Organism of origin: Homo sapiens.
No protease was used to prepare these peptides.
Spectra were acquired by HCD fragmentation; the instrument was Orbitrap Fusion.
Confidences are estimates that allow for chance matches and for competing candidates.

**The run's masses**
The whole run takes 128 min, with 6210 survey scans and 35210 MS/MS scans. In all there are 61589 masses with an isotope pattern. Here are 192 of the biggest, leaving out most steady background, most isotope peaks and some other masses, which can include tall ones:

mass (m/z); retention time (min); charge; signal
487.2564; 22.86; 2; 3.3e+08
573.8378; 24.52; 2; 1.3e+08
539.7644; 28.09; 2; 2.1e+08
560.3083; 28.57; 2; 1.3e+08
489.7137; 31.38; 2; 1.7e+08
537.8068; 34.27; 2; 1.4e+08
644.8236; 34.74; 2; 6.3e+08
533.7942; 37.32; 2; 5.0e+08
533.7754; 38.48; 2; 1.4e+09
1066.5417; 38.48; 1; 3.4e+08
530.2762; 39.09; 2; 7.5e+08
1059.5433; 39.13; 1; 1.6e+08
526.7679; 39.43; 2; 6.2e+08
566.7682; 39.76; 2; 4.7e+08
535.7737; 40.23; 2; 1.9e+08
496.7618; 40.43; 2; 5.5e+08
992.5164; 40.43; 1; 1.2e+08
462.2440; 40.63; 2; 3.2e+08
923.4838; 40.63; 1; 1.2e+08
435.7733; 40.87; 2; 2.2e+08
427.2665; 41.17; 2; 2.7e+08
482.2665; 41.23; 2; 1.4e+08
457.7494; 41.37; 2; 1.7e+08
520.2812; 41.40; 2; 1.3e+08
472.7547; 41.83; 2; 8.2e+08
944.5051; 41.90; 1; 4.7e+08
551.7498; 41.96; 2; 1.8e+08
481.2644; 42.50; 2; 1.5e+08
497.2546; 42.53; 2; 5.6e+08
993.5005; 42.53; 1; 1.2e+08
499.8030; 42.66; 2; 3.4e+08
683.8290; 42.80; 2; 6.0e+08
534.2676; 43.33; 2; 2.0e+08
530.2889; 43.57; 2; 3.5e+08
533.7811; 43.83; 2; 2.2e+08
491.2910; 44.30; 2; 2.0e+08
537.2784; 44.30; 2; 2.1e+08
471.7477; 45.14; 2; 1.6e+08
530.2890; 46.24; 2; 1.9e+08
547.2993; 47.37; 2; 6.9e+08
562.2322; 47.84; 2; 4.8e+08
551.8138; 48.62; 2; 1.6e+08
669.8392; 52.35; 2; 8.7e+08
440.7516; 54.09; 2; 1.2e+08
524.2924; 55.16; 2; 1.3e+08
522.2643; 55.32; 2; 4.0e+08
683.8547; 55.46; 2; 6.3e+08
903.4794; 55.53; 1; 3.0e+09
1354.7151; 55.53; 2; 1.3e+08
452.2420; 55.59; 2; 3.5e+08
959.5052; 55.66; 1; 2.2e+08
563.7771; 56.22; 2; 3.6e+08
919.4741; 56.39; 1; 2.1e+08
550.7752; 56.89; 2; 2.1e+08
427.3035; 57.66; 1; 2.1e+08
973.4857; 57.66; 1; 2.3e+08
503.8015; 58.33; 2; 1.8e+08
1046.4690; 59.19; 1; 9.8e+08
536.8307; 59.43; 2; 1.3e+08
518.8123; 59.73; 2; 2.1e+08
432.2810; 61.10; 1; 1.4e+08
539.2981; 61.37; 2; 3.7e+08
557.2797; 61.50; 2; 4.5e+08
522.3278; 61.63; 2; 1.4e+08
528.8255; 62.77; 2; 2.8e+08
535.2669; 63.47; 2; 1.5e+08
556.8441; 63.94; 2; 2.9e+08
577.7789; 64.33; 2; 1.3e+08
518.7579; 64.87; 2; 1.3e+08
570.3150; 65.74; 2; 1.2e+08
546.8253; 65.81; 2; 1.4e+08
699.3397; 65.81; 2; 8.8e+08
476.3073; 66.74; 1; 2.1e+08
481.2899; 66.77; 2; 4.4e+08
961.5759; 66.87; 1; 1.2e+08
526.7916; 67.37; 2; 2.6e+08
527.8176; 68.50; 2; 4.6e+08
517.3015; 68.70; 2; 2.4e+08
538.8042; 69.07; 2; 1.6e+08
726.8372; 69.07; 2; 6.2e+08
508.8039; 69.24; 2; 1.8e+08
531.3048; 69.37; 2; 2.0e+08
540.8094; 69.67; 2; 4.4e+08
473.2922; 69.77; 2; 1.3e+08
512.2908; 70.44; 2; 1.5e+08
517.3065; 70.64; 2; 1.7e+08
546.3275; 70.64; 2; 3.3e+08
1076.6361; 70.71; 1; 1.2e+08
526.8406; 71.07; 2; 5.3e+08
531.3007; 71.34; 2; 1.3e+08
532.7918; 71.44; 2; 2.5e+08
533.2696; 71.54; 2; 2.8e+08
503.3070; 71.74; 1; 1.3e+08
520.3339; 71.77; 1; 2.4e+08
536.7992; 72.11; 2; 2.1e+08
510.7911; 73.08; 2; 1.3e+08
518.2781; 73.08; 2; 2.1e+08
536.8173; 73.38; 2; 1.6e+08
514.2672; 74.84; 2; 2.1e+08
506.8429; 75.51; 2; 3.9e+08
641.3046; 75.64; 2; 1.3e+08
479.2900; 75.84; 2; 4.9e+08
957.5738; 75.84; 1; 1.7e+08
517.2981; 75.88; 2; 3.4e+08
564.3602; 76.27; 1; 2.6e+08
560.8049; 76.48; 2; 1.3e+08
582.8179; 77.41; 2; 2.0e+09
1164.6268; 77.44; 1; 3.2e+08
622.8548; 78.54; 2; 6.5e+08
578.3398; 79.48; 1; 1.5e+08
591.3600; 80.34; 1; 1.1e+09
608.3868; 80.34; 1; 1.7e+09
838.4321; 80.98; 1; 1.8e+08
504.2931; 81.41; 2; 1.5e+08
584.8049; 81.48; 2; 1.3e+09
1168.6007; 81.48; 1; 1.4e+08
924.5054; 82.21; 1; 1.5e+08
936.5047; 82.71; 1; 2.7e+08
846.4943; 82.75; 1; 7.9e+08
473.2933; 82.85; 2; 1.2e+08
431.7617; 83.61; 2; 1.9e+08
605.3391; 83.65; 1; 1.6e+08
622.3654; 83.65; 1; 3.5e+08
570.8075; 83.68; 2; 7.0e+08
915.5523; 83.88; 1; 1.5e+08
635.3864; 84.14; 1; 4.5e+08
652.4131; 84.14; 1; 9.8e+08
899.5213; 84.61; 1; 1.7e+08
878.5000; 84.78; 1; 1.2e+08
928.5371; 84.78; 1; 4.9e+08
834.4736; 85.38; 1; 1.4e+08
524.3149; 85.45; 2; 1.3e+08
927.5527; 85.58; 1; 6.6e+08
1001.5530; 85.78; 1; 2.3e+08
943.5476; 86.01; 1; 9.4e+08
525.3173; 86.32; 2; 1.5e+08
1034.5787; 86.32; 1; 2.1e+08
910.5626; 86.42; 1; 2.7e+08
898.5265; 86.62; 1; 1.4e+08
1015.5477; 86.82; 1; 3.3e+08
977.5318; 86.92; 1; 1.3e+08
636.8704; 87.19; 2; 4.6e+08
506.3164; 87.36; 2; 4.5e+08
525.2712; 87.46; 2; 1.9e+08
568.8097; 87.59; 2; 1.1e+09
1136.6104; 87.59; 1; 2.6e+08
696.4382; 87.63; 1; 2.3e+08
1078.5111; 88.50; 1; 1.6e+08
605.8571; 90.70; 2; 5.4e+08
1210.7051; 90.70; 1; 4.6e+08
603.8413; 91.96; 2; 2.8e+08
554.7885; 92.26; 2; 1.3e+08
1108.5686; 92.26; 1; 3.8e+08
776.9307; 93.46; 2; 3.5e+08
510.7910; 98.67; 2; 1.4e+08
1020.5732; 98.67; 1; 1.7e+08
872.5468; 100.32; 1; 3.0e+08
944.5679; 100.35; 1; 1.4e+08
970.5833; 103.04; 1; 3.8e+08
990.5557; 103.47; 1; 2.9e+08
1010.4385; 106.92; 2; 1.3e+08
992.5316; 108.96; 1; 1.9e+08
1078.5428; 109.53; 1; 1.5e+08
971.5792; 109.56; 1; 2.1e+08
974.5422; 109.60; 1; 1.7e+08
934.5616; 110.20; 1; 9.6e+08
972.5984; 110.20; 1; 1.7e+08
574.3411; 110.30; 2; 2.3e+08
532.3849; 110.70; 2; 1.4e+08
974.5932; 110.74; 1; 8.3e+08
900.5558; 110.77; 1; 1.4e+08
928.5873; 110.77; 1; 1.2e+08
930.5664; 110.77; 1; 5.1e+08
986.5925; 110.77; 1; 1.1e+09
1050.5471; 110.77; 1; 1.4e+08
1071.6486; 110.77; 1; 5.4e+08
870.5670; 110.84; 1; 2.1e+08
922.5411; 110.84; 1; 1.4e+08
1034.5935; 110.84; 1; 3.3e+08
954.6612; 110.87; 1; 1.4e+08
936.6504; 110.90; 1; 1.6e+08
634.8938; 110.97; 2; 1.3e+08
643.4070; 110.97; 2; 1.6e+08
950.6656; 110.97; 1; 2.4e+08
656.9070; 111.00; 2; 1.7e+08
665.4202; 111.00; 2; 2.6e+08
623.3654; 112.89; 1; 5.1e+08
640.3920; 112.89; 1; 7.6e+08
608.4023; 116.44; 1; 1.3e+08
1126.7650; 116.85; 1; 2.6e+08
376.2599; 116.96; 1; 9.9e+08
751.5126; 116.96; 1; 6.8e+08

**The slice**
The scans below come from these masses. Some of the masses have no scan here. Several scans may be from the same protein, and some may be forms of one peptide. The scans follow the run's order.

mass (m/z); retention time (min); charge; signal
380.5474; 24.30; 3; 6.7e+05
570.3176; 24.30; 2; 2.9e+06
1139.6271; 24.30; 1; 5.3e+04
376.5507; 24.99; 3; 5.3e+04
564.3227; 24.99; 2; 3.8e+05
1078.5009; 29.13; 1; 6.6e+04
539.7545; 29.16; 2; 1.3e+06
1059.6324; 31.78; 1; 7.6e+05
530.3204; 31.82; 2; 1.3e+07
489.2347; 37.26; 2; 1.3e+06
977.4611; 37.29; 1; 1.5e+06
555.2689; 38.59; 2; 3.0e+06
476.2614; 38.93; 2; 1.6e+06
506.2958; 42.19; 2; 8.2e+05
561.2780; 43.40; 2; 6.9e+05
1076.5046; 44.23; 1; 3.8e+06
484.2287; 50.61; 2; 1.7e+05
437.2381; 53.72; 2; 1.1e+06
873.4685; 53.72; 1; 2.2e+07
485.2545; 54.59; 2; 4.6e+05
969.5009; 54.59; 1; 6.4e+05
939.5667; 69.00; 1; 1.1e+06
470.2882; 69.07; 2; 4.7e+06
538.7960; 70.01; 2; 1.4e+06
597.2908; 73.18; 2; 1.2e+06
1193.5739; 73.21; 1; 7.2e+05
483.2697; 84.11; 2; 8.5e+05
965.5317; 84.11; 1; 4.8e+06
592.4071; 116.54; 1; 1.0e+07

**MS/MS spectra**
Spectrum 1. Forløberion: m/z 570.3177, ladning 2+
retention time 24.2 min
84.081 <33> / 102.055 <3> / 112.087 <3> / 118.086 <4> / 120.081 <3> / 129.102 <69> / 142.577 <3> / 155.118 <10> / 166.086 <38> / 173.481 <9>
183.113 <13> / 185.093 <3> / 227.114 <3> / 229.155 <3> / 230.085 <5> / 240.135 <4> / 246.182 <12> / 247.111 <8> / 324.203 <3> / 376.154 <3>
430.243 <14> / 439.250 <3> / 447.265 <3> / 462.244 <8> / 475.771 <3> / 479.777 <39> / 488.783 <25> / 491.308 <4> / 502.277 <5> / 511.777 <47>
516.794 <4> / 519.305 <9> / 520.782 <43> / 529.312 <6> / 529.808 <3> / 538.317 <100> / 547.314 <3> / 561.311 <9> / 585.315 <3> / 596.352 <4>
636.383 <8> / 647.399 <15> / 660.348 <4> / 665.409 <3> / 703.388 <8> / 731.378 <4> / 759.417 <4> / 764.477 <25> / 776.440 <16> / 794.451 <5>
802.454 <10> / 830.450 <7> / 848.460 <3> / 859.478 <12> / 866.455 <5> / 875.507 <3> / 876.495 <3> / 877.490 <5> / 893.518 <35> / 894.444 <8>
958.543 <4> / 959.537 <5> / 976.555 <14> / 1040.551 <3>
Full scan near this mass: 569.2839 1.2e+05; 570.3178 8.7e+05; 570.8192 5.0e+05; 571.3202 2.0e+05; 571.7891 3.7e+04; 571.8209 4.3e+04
Candidate: VM[+15.9949]EKRSFKV
ID confidence: almost certain, 99%
Explained peaks: 84.081: Imm-K-NH3, 102.055: Imm-E, 112.087: Imm-R-NH3, 118.086: y_1, 120.081: Imm-F, 183.113: b_2-CH4SO, 229.155: y_2-NH3, 246.182: y_2, 247.111: b_2, 376.154: b_3, 447.265: y_7(2+), 488.783: y_8-CH4SO(2+), 511.777: b_8(2+), 519.305: int(KRSF), 520.782: y_8(2+), 538.317: parent-CH4SO(2+), 561.311: parent-H2O(2+), 596.352: b_5-CH4SO, 636.383: y_5, 660.348: b_5, 764.477: y_6, 830.450: b_7-CH4SO, 866.455: a_7, 875.507: y_7-H2O, 876.495: y_7-NH3, 893.518: y_7, 894.444: b_7, 958.543: b_8-CH4SO, 959.537: b_8-CH4SO 13C, 976.555: y_8-CH4SO, 1040.551: y_8

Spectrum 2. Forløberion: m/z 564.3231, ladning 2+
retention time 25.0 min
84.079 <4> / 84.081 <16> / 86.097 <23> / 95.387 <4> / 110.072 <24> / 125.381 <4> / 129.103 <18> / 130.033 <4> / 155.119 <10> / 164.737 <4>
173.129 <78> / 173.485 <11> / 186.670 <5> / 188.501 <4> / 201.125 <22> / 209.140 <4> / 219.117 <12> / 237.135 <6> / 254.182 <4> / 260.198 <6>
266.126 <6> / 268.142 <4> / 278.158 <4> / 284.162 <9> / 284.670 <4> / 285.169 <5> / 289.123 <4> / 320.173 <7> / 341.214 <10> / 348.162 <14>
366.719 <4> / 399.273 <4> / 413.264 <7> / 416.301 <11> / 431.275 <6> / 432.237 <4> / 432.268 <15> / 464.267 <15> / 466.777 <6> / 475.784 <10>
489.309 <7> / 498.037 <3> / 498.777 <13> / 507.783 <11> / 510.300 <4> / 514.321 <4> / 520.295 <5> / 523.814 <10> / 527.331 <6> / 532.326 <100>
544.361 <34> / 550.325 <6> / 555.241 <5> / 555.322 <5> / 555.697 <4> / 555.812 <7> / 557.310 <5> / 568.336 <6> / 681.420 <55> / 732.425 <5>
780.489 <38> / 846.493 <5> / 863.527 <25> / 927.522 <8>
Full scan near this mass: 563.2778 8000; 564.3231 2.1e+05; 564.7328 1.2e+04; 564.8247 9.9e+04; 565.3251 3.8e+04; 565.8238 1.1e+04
Candidate: SLM[+15.9949]VHQRKL
ID confidence: almost certain, 99%
Explained peaks: 84.081: Imm-K-NH3, 86.097: Imm-L/I, 110.072: Imm-H, 173.129: a_2, 201.125: b_2, 209.140: int(VH-CO), 237.135: int(VH), 260.198: y_2, 266.126: int(HQ), 284.162: b_3-CH4SO, 285.169: int(QR), 341.214: y_5(2+), 348.162: b_3, 399.273: y_3-NH3, 413.264: int(QRK), 416.301: y_3, 432.268: y_7-CH4SO(2+), 464.267: y_7(2+), 498.777: b_8(2+), 520.295: b_5-CH4SO, 527.331: y_4-NH3, 532.326: parent-CH4SO(2+), 544.361: y_4, 550.325: int(HQRK), 555.322: parent-H2O(2+), 555.812: parent-NH3(2+), 681.420: y_5, 780.489: y_6, 863.527: y_7-CH4SO, 927.522: y_7

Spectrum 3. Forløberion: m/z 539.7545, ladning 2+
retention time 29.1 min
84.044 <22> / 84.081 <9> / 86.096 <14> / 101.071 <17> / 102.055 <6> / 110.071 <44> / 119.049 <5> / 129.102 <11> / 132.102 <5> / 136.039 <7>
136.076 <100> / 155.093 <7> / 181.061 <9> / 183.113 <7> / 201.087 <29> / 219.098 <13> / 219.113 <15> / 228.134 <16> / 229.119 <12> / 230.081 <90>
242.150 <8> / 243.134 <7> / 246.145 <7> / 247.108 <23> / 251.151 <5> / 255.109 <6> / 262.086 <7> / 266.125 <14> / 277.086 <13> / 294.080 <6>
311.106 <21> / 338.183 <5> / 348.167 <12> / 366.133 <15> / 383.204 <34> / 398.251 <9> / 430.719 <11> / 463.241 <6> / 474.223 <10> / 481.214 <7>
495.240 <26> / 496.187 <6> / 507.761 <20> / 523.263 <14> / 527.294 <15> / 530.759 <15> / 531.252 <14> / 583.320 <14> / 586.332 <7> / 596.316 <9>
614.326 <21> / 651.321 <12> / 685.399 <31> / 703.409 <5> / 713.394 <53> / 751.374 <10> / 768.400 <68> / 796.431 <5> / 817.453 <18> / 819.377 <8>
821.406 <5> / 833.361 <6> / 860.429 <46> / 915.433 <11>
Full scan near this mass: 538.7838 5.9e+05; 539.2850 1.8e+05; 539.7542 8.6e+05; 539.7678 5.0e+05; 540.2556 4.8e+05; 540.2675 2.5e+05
Candidate: YM[+15.9949]GQSIHQV
ID confidence: almost certain, 99%
Explained peaks: 84.044: Imm-Q-NH3, 86.096: Imm-L/I, 101.071: Imm-Q, 110.071: Imm-H, 136.076: Imm-Y, 228.134: y_2-H2O, 229.119: y_2-NH3, 246.145: y_2, 247.108: b_2-CH4SO, 311.106: b_2, 338.183: int(SIH), 383.204: y_3, 481.214: b_8(2+), 496.187: b_4, 583.320: y_5, 751.374: y_7-NH3, 768.400: y_7, 833.361: b_7, 915.433: y_8
Further peaks fit a co-eluting peptide: RLQESVM[+15.9949]EA, charge 2, m/z 539.76; its peaks: 219.098: y_2, 366.133: y_3, 398.251: b_3, 527.294: b_4, 614.326: b_5, 713.394: b_6, 860.429: b_7

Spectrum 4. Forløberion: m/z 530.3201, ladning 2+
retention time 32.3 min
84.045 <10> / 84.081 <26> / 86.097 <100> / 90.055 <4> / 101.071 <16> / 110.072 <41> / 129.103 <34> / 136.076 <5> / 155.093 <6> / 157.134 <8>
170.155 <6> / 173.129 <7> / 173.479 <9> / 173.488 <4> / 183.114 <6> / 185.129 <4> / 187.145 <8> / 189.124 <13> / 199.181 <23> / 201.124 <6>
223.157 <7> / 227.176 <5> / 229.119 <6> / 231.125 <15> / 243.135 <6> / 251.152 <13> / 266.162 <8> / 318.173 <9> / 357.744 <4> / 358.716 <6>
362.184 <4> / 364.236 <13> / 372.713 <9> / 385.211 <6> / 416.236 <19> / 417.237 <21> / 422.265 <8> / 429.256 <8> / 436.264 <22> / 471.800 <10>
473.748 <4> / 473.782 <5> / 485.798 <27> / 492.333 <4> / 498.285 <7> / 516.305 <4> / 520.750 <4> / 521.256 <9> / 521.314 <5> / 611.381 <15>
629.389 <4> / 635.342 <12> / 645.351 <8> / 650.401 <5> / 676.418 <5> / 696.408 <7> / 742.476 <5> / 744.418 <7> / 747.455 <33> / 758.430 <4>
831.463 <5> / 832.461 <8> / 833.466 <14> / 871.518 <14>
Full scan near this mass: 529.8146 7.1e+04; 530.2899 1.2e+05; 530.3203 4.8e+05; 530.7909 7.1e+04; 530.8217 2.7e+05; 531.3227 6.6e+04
Candidate: LLHKHIEVA
ID confidence: almost certain, 99%
Explained peaks: 84.045: Imm-E-H2O, 84.081: Imm-K-NH3, 86.097: Imm-L/I, 90.055: y_1, 110.072: Imm-H, 189.124: y_2, 199.181: a_2, 201.124: int(EV-CO), 223.157: int(LH-CO), 227.176: b_2, 229.119: int(EV), 243.135: int(IE), 251.152: int(LH), 266.162: int(HK), 364.236: b_3, 417.237: y_7(2+), 436.264: b_7(2+), 473.782: y_8(2+), 485.798: b_8(2+), 492.333: b_4, 516.305: int(LHKH), 521.314: parent-H2O(2+), 611.381: b_5-H2O, 629.389: b_5, 696.408: y_6, 742.476: b_6, 833.466: y_7, 871.518: b_7

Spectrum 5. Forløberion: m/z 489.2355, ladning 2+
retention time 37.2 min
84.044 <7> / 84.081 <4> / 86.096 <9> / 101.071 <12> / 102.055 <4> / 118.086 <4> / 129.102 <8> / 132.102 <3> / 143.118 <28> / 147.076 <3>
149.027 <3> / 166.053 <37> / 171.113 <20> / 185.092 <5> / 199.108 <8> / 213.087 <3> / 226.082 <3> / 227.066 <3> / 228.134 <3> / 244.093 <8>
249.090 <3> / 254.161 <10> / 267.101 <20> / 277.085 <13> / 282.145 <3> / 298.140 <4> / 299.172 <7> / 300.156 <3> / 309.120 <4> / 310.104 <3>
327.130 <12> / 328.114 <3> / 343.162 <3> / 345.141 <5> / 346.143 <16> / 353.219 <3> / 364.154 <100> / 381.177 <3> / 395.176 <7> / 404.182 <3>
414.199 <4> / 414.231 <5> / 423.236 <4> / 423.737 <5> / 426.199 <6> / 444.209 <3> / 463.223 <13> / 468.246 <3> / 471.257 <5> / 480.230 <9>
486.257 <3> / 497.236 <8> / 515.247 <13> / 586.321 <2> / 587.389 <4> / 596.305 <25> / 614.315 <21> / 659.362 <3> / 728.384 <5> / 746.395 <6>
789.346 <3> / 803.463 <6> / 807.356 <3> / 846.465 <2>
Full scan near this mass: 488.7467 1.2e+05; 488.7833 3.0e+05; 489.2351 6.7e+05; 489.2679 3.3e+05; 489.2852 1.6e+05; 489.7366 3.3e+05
Candidate: AVQDTVPTM[+15.9949]
ID confidence: almost certain, 99%
Explained peaks: 84.044: Imm-Q-NH3, 101.071: Imm-Q, 102.055: y_1-CH4SO, 143.118: a_2, 166.053: y_1, 171.113: b_2, 199.108: int(PT), 228.134: int(VQ), 244.093: int(QD), 249.090: y_2-H2O, 267.101: y_2, 282.145: b_3-NH3, 299.172: b_3, 300.156: y_3-CH4SO, 327.130: int(QDT-H2O), 343.162: int(VQD), 345.141: int(QDT), 346.143: y_3-H2O, 364.154: y_3, 414.199: b_4, 444.209: int(VQDT), 463.223: y_4, 480.230: parent-H2O(2+), 497.236: b_5-H2O, 515.247: b_5, 586.321: a_6, 596.305: b_6-H2O, 614.315: b_6, 789.346: y_7-H2O, 807.356: y_7

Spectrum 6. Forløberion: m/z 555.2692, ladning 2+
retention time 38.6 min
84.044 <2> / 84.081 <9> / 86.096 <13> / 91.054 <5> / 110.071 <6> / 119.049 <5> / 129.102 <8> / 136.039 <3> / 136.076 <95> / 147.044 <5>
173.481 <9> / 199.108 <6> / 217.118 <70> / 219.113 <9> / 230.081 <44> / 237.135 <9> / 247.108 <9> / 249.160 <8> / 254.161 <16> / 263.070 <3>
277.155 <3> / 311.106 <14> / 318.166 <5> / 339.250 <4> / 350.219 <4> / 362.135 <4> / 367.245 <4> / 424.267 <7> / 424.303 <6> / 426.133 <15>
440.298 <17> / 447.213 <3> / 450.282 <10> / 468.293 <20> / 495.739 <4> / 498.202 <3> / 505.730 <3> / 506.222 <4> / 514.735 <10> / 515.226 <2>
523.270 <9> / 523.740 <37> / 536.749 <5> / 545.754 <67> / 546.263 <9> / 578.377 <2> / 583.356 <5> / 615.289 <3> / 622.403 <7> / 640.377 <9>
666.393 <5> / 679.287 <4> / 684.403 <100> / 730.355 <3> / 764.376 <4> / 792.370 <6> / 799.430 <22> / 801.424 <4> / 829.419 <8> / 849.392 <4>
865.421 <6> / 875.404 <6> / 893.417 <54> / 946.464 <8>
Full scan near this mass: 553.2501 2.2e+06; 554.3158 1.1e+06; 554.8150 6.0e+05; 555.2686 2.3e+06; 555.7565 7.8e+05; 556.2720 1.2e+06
Candidate: YM[+15.9949]DPRITPT
ID confidence: almost certain, 99%
Explained peaks: 86.096: Imm-L/I, 136.076: Imm-Y, 199.108: y_2-H2O, 217.118: y_2, 247.108: b_2-CH4SO, 254.161: int(PR), 263.070: int(M[+15.9949]D), 311.106: b_2, 318.166: y_3, 362.135: b_3-CH4SO, 367.245: int(PRI), 426.133: b_3, 447.213: b_7(2+), 468.293: int(PRIT), 495.739: b_8(2+), 523.270: parent-CH4SO(2+), 546.263: parent-H2O(2+), 615.289: b_5-CH4SO, 666.393: y_6-H2O, 679.287: b_5, 684.403: y_6, 764.376: a_6, 792.370: b_6, 799.430: y_7, 829.419: b_7-CH4SO, 865.421: a_7, 875.404: b_7-H2O, 893.417: b_7, 946.464: y_8

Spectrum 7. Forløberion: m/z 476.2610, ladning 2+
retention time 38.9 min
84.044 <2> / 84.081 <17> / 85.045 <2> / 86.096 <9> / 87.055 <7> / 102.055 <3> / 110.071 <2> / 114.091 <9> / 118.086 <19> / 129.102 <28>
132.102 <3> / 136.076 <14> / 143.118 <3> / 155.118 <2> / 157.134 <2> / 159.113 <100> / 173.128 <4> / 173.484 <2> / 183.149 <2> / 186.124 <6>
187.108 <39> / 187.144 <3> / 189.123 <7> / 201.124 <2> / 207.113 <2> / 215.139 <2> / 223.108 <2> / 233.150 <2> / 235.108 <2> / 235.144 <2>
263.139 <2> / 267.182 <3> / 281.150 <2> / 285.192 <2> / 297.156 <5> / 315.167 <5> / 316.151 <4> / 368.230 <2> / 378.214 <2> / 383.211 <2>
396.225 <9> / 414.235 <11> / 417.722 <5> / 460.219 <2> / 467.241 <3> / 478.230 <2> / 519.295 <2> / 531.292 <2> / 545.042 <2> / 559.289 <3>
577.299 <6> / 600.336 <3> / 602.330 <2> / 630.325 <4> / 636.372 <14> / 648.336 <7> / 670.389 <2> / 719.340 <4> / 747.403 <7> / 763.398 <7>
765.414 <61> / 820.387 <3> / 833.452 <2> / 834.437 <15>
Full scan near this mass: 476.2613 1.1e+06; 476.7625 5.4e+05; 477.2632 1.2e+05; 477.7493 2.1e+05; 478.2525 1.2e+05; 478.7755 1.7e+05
Candidate: SVEGKVYAV
ID confidence: almost certain, 99%
Explained peaks: 84.044: Imm-E-H2O, 84.081: Imm-K-NH3, 102.055: Imm-E, 118.086: y_1, 136.076: Imm-Y, 159.113: a_2, 186.124: int(GK), 187.108: b_2, 189.123: y_2, 207.113: int(YA-CO), 235.108: int(YA), 235.144: int(VY-CO), 263.139: int(VY), 285.192: int(GKV), 297.156: int(EGK-H2O), 315.167: int(EGK), 316.151: b_3, 383.211: y_7(2+), 414.235: int(VEGK), 417.722: b_8(2+), 600.336: b_6, 636.372: y_6, 747.403: y_7-H2O, 763.398: b_7, 765.414: y_7, 834.437: b_8

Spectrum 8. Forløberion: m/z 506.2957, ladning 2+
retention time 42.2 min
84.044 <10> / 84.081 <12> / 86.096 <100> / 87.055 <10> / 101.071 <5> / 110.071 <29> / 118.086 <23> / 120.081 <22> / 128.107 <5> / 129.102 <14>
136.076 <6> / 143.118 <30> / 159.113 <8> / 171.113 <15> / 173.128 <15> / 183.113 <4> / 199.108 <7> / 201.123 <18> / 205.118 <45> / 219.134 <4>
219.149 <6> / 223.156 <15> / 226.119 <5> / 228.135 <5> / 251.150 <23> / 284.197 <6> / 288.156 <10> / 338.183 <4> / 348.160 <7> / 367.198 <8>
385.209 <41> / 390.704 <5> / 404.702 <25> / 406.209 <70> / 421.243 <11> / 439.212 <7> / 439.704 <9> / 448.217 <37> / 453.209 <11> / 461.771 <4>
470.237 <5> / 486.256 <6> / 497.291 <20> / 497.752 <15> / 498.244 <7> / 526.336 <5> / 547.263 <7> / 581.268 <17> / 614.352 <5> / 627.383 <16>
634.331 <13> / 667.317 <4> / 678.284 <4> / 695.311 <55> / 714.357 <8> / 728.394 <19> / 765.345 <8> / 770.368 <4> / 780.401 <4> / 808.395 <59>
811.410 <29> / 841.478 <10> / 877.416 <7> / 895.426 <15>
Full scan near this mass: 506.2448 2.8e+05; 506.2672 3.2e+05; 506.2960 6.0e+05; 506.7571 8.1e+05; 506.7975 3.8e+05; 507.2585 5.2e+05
Candidate: GLLNKTPPTA
ID confidence: almost certain, 99%
Explained peaks: 84.081: Imm-K-NH3, 86.096: Imm-L/I, 87.055: Imm-N, 143.118: a_2, 171.113: b_2, 284.197: b_3, 288.156: y_3, 367.198: y_4-H2O, 385.209: y_4, 421.243: y_8(2+), 461.771: b_9(2+), 486.256: y_5, 497.291: parent-H2O(2+), 526.336: b_5, 614.352: y_6, 627.383: b_6, 728.394: y_7, 841.478: y_8

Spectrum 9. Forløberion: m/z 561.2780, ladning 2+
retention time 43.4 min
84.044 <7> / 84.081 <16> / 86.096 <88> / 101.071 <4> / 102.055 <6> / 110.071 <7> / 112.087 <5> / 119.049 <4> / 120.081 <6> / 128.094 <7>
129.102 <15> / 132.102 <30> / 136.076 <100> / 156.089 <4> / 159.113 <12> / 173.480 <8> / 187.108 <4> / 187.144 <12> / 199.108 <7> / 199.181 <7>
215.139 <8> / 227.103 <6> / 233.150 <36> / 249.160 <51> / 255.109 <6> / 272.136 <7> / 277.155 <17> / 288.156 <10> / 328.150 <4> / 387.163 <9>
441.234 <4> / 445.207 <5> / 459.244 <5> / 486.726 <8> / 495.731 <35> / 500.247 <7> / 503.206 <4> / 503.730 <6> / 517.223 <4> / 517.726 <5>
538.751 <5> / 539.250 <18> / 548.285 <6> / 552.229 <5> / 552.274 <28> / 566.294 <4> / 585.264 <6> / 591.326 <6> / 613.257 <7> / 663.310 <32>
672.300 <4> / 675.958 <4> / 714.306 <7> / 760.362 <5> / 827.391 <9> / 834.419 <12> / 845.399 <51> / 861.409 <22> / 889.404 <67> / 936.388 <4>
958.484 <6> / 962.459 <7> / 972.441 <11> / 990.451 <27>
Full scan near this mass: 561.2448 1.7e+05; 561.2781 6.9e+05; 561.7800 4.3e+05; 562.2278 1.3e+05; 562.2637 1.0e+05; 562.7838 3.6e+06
Candidate: YIDRDPETI
ID confidence: almost certain, 99%
Explained peaks: 84.044: Imm-E-H2O, 86.096: Imm-L/I, 102.055: Imm-E, 112.087: Imm-R-NH3, 132.102: y_1, 136.076: Imm-Y, 199.108: int(PE-CO), 215.139: y_2-H2O, 227.103: int(PE), 233.150: y_2, 249.160: a_2, 272.136: int(DR), 277.155: b_2, 328.150: int(PET), 387.163: int(DRD), 441.234: y_4-H2O, 445.207: b_7(2+), 459.244: y_4, 486.726: b_8-H2O(2+), 495.731: b_8(2+), 500.247: int(IDRD), 548.285: b_4, 552.274: parent-H2O(2+), 663.310: b_5, 760.362: b_6, 827.391: y_7-H2O, 845.399: y_7, 861.409: a_7, 889.404: b_7, 958.484: y_8, 962.459: a_8, 972.441: b_8-H2O, 990.451: b_8

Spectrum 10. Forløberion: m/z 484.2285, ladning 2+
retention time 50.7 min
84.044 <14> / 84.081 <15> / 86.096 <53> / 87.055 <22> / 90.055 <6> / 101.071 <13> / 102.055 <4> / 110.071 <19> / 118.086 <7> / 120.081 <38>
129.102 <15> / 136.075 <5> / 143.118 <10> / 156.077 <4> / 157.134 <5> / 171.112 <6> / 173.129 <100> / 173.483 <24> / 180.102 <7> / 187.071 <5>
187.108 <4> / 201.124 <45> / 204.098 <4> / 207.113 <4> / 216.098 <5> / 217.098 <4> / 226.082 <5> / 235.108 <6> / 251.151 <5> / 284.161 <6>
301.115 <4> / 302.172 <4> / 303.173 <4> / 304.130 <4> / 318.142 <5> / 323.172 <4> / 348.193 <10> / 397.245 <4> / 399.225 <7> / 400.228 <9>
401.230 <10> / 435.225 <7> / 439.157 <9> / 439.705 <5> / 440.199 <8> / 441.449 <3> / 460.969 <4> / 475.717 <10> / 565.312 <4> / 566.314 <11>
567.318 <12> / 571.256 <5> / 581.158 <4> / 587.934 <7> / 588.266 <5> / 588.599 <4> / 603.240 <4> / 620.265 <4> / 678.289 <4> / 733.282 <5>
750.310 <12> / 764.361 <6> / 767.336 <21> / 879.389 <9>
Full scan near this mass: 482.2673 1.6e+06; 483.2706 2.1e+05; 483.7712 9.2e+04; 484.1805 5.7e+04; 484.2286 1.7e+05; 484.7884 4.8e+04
Candidate: SLFSSQNNA
ID confidence: almost certain, 99%
Explained peaks: 84.044: Imm-Q-NH3, 86.096: Imm-L/I, 87.055: Imm-N, 90.055: y_1, 101.071: Imm-Q, 120.081: Imm-F, 173.129: a_2, 187.071: y_2-NH3, 201.124: b_2, 204.098: y_2, 207.113: int(FS-CO), 216.098: int(SQ), 217.098: int(FS-H2O), 235.108: int(FS), 301.115: y_3-NH3, 318.142: y_3, 348.193: b_3, 435.225: b_4, 475.717: parent-NH3(2+), 603.240: y_6-NH3, 620.265: y_6, 750.310: y_7-NH3, 764.361: b_7, 767.336: y_7

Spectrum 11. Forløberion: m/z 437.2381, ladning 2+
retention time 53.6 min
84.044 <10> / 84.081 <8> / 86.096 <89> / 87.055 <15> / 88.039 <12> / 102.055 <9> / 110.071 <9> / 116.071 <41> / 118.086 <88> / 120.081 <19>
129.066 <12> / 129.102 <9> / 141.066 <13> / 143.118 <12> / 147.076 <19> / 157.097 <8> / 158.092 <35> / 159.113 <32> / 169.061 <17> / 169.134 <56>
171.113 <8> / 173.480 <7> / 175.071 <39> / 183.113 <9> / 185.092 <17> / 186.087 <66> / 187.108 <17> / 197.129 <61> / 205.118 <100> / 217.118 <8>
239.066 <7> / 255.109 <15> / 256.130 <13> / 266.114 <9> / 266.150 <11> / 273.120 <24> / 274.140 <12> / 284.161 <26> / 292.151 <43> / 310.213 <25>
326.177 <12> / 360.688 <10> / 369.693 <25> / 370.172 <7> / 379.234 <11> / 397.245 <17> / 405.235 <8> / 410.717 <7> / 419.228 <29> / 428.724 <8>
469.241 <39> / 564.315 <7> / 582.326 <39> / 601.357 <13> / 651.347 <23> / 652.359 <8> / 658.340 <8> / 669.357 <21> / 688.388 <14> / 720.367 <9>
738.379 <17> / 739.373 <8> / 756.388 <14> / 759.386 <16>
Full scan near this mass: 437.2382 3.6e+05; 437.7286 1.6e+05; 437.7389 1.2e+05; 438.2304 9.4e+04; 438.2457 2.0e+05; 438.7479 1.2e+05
Candidate: NASPVISSV
ID confidence: almost certain, 99%
Explained peaks: 86.096: Imm-L/I, 87.055: a_1, 118.086: y_1, 147.076: int(SS-CO), 157.097: int(SP-CO), 158.092: a_2, 169.061: b_2-NH3, 169.134: int(PV-CO), 175.071: int(SS), 185.092: int(SP), 186.087: b_2, 187.108: y_2-H2O, 197.129: int(PV), 205.118: y_2, 255.109: b_3-H2O, 256.130: int(ASP), 266.150: int(SPV-H2O), 273.120: b_3, 274.140: y_3-H2O, 284.161: int(SPV), 292.151: y_3, 310.213: int(PVI), 370.172: b_4, 397.245: int(SPVI), 405.235: y_4, 428.724: parent-NH3(2+), 469.241: b_5, 564.315: b_6-H2O, 582.326: b_6, 601.357: y_6, 651.347: b_7-H2O, 669.357: b_7, 688.388: y_7, 738.379: b_8-H2O, 756.388: b_8

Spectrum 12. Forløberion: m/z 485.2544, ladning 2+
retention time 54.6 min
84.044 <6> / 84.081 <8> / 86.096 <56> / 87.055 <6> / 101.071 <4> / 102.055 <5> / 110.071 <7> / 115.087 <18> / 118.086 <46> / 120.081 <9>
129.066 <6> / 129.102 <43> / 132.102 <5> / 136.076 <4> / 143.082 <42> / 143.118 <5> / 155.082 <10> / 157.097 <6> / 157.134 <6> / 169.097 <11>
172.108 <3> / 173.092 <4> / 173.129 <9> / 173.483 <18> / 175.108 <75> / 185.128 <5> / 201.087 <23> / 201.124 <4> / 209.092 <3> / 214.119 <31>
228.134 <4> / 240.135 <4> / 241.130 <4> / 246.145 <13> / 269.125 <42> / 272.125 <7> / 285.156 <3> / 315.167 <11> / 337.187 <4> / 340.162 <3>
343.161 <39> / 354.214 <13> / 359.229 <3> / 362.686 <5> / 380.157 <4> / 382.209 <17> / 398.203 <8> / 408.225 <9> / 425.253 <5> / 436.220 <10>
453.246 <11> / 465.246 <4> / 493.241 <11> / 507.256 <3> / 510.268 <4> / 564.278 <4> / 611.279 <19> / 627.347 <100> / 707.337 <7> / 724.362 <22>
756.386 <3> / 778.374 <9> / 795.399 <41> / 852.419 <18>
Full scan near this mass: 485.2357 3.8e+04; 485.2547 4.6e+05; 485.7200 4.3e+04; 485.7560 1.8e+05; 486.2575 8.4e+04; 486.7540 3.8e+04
Candidate: AAAEPGNLAGV
ID confidence: almost certain, 99%
Explained peaks: 84.044: Imm-E-H2O, 86.096: Imm-L/I, 87.055: Imm-N, 101.071: int(AG-CO), 102.055: Imm-E, 115.087: a_2, 118.086: y_1, 129.066: int(AG), 143.082: b_2, 155.082: int(PG), 157.097: y_2-H2O, 157.134: int(LA-CO), 173.092: int(AE-CO), 175.108: y_2, 185.128: int(LA), 201.087: int(AE), 214.119: b_3, 228.134: y_3-H2O, 246.145: y_3, 269.125: int(PGN), 272.125: int(AAE), 285.156: int(GNL), 315.167: a_4, 343.161: b_4, 359.229: y_4, 382.209: int(PGNL), 453.246: int(PGNLA), 510.268: int(PGNLAG), 611.279: b_7, 627.347: y_7, 707.337: b_8-NH3, 724.362: b_8, 756.386: y_8, 778.374: b_9-NH3, 795.399: b_9, 852.419: b_10

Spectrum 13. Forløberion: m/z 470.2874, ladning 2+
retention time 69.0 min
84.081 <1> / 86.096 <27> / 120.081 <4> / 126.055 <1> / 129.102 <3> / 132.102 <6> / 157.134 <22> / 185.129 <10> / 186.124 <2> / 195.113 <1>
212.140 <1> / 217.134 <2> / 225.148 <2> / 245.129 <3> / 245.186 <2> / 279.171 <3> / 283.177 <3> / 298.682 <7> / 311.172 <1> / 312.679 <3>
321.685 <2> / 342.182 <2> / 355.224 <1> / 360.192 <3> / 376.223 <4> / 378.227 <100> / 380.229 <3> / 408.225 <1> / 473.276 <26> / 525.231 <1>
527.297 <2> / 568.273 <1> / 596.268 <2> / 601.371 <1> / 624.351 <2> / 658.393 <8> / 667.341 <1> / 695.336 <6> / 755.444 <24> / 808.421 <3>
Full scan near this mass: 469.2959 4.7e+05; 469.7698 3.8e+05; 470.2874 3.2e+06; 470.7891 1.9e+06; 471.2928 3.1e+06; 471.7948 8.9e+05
Candidate: ALPGKPPFL
ID confidence: almost certain, 99%
Explained peaks: 84.081: Imm-K-NH3, 86.096: Imm-L/I, 120.081: Imm-F, 132.102: y_1, 157.134: a_2, 185.129: b_2, 186.124: int(GK), 195.113: int(PP), 217.134: int(PF-CO), 225.148: b_5-H2O(2+), 245.129: int(PF), 279.171: y_2, 283.177: int(PGK), 342.182: int(PPF), 376.223: y_3, 378.227: y_7(2+), 380.229: int(PGKP), 473.276: y_4, 601.371: y_5, 624.351: int(PGKPPF), 658.393: y_6, 755.444: y_7

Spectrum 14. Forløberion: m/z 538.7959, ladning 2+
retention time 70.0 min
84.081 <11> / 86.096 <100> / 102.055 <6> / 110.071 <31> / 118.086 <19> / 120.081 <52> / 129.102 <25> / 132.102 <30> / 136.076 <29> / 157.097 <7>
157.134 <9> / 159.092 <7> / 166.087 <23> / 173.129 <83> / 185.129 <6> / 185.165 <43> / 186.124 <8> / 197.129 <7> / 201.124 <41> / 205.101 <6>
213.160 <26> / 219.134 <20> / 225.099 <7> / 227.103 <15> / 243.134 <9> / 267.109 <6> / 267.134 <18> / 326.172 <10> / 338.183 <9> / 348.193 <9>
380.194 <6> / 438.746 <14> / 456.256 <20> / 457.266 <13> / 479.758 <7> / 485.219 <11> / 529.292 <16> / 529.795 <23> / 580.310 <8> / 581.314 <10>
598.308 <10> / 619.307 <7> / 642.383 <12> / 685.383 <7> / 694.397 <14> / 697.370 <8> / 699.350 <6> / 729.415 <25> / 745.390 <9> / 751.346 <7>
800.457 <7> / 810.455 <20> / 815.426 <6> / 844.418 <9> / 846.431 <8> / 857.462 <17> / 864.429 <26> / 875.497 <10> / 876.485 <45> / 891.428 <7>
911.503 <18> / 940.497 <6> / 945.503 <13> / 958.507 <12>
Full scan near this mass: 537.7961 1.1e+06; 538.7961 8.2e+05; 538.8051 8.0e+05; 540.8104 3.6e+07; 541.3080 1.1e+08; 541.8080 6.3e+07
Candidate: VLLSHM[+15.9949]ITF
ID confidence: almost certain, 99%
Explained peaks: 86.096: Imm-L/I, 110.071: Imm-H, 120.081: Imm-F, 166.087: y_1, 185.165: a_2, 213.160: b_2, 267.134: y_2, 338.183: int(LSH), 456.256: b_8(2+), 485.219: int(LSHM[+15.9949]), 529.795: parent-H2O(2+), 697.370: b_6, 751.346: y_6, 810.455: b_7, 864.429: y_7, 911.503: b_8
Further peaks fit a co-eluting peptide: SLFSGKPEVL, charge 2, m/z 538.80; its peaks: 132.102: y_1, 201.124: b_2, 348.193: b_3, 457.266: y_4, 642.383: y_6, 729.415: y_7, 846.431: b_8, 876.485: y_8, 945.503: b_9

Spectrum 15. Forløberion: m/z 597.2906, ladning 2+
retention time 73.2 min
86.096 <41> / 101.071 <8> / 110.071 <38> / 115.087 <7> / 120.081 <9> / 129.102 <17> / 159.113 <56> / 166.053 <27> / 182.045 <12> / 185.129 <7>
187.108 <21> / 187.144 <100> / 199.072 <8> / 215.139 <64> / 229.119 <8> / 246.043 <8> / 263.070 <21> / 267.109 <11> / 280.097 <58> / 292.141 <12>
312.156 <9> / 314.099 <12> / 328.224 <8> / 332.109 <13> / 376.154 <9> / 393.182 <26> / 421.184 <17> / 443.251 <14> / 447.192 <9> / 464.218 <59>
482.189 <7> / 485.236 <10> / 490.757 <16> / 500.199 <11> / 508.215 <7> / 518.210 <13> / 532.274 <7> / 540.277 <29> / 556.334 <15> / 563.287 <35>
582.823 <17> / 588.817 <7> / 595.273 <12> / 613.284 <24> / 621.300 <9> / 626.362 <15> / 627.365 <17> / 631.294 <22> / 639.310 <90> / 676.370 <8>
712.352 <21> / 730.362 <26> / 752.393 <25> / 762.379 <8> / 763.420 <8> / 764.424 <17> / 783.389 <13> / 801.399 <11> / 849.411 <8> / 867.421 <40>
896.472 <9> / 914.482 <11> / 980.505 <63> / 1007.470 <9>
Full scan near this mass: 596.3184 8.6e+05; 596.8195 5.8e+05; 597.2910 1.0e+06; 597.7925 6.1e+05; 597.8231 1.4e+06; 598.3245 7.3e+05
Candidate: SVDDTIVALNM[+15.9949]
ID confidence: almost certain, 99%
Explained peaks: 86.096: Imm-L/I, 159.113: a_2, 166.053: y_1, 187.108: b_2, 263.070: y_2-NH3, 280.097: y_2, 314.099: int(DDT-H2O), 332.109: int(DDT), 376.154: y_3-NH3, 393.182: y_3, 447.192: y_4-NH3, 464.218: y_4, 500.199: b_5-H2O, 518.210: b_5, 563.287: y_5, 613.284: b_6-H2O, 631.294: b_6, 676.370: y_6, 712.352: b_7-H2O, 730.362: b_7, 783.389: b_8-H2O, 801.399: b_8, 896.472: b_9-H2O, 914.482: b_9, 1007.470: y_9
Further peaks fit a co-eluting peptide: TLIDLPGHESL, charge 2, m/z 597.82; its peaks: 215.139: b_2, 328.224: b_3, 443.251: b_4, 485.236: y_4, 556.334: b_5, 639.310: y_6, 752.393: y_7, 867.421: y_8, 980.505: y_9

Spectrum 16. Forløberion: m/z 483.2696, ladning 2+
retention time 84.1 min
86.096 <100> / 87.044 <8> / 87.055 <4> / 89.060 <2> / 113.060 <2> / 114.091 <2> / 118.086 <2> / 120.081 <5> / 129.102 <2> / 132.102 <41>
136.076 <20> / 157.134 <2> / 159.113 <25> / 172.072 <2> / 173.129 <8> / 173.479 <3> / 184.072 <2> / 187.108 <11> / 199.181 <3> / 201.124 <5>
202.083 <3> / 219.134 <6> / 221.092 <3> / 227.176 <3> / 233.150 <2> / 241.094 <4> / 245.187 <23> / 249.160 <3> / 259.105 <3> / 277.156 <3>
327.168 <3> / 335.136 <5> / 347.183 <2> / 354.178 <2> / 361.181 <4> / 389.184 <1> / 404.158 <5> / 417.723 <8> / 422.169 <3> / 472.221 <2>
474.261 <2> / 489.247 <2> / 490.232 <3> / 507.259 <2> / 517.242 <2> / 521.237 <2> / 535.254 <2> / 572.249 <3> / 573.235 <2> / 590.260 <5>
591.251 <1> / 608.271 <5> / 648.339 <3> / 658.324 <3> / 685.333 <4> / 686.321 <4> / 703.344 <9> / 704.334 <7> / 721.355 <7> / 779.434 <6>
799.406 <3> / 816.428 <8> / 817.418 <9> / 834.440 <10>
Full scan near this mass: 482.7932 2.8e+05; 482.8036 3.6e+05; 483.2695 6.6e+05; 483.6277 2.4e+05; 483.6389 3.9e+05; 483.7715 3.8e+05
Candidate: SVYGNSILI
ID confidence: highly likely, 90%
Explained peaks: 86.096: Imm-L/I, 87.055: Imm-N, 114.091: y_1-H2O, 132.102: y_1, 136.076: Imm-Y, 159.113: a_2, 172.072: int(GN), 173.129: int(SI-CO), 184.072: int(NS-H2O), 187.108: b_2, 201.124: int(SI), 202.083: int(NS), 221.092: int(YG), 227.176: y_2-H2O, 241.094: int(GNS-H2O), 245.187: y_2, 259.105: int(GNS), 335.136: int(YGN), 389.184: b_4-H2O, 422.169: int(YGNS), 474.261: parent-H2O(2+), 521.237: b_5, 590.260: b_6-H2O, 608.271: b_6, 703.344: b_7-H2O, 704.334: b_7-NH3, 721.355: b_7, 779.434: y_7, 816.428: b_8-H2O, 817.418: b_8-NH3, 834.440: b_8

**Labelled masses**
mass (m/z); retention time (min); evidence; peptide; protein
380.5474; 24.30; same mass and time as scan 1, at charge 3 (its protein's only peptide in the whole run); VM[+15.9949]EKRSFKV; HMCES (rests on one peptide)
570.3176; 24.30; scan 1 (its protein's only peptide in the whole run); VM[+15.9949]EKRSFKV; HMCES (rests on one peptide)
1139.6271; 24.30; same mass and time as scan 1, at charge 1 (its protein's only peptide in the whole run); VM[+15.9949]EKRSFKV; HMCES (rests on one peptide)
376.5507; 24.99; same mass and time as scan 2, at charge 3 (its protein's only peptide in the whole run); SLM[+15.9949]VHQRKL; SMARCE1 (rests on one peptide)
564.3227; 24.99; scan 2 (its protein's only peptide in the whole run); SLM[+15.9949]VHQRKL; SMARCE1 (rests on one peptide)
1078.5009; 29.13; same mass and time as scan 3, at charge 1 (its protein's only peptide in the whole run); YM[+15.9949]GQSIHQV; STAM2 (rests on one peptide)
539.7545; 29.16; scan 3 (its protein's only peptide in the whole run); YM[+15.9949]GQSIHQV; STAM2 (rests on one peptide)
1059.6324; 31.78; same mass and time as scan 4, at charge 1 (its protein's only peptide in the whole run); LLHKHIEVA; WASF1 (rests on one peptide)
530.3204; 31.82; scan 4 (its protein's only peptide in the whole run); LLHKHIEVA; WASF1 (rests on one peptide)
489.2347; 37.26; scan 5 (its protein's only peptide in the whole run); AVQDTVPTM[+15.9949]; GZF1 (rests on one peptide)
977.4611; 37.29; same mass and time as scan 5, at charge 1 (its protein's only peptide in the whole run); AVQDTVPTM[+15.9949]; GZF1 (rests on one peptide)
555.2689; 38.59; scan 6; YM[+15.9949]DPRITPT; PRRC2B
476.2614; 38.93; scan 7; SVEGKVYAV; KLHL8
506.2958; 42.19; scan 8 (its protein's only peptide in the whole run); GLLNKTPPTA; AUTS2 (rests on one peptide)
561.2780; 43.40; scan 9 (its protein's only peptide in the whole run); YIDRDPETI; KIN (rests on one peptide)
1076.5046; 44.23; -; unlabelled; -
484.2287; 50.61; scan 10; SLFSSQNNA; NUP98
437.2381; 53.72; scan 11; NASPVISSV; SPEN
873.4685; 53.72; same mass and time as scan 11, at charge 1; NASPVISSV; SPEN
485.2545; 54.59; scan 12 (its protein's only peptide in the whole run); AAAEPGNLAGV; NUBP2 (rests on one peptide)
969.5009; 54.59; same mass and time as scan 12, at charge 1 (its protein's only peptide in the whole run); AAAEPGNLAGV; NUBP2 (rests on one peptide)
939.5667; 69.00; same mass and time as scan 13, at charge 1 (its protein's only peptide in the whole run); ALPGKPPFL; PRKCB (rests on one peptide)
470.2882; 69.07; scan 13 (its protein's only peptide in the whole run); ALPGKPPFL; PRKCB (rests on one peptide)
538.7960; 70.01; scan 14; VLLSHM[+15.9949]ITF; PIK3R4
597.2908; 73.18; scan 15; SVDDTIVALNM[+15.9949]; NUP98
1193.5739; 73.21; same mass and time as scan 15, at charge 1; SVDDTIVALNM[+15.9949]; NUP98
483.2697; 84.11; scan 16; SVYGNSILI; SMC6
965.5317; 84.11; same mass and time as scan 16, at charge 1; SVYGNSILI; SMC6
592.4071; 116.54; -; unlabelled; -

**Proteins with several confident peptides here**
- Scans 10 and 15: 2 peptides of Nuclear pore complex protein Nup98-Nup96 (NUP98, P52948). These scans cover residues 100-108 and 683-693 of its 1817 residues.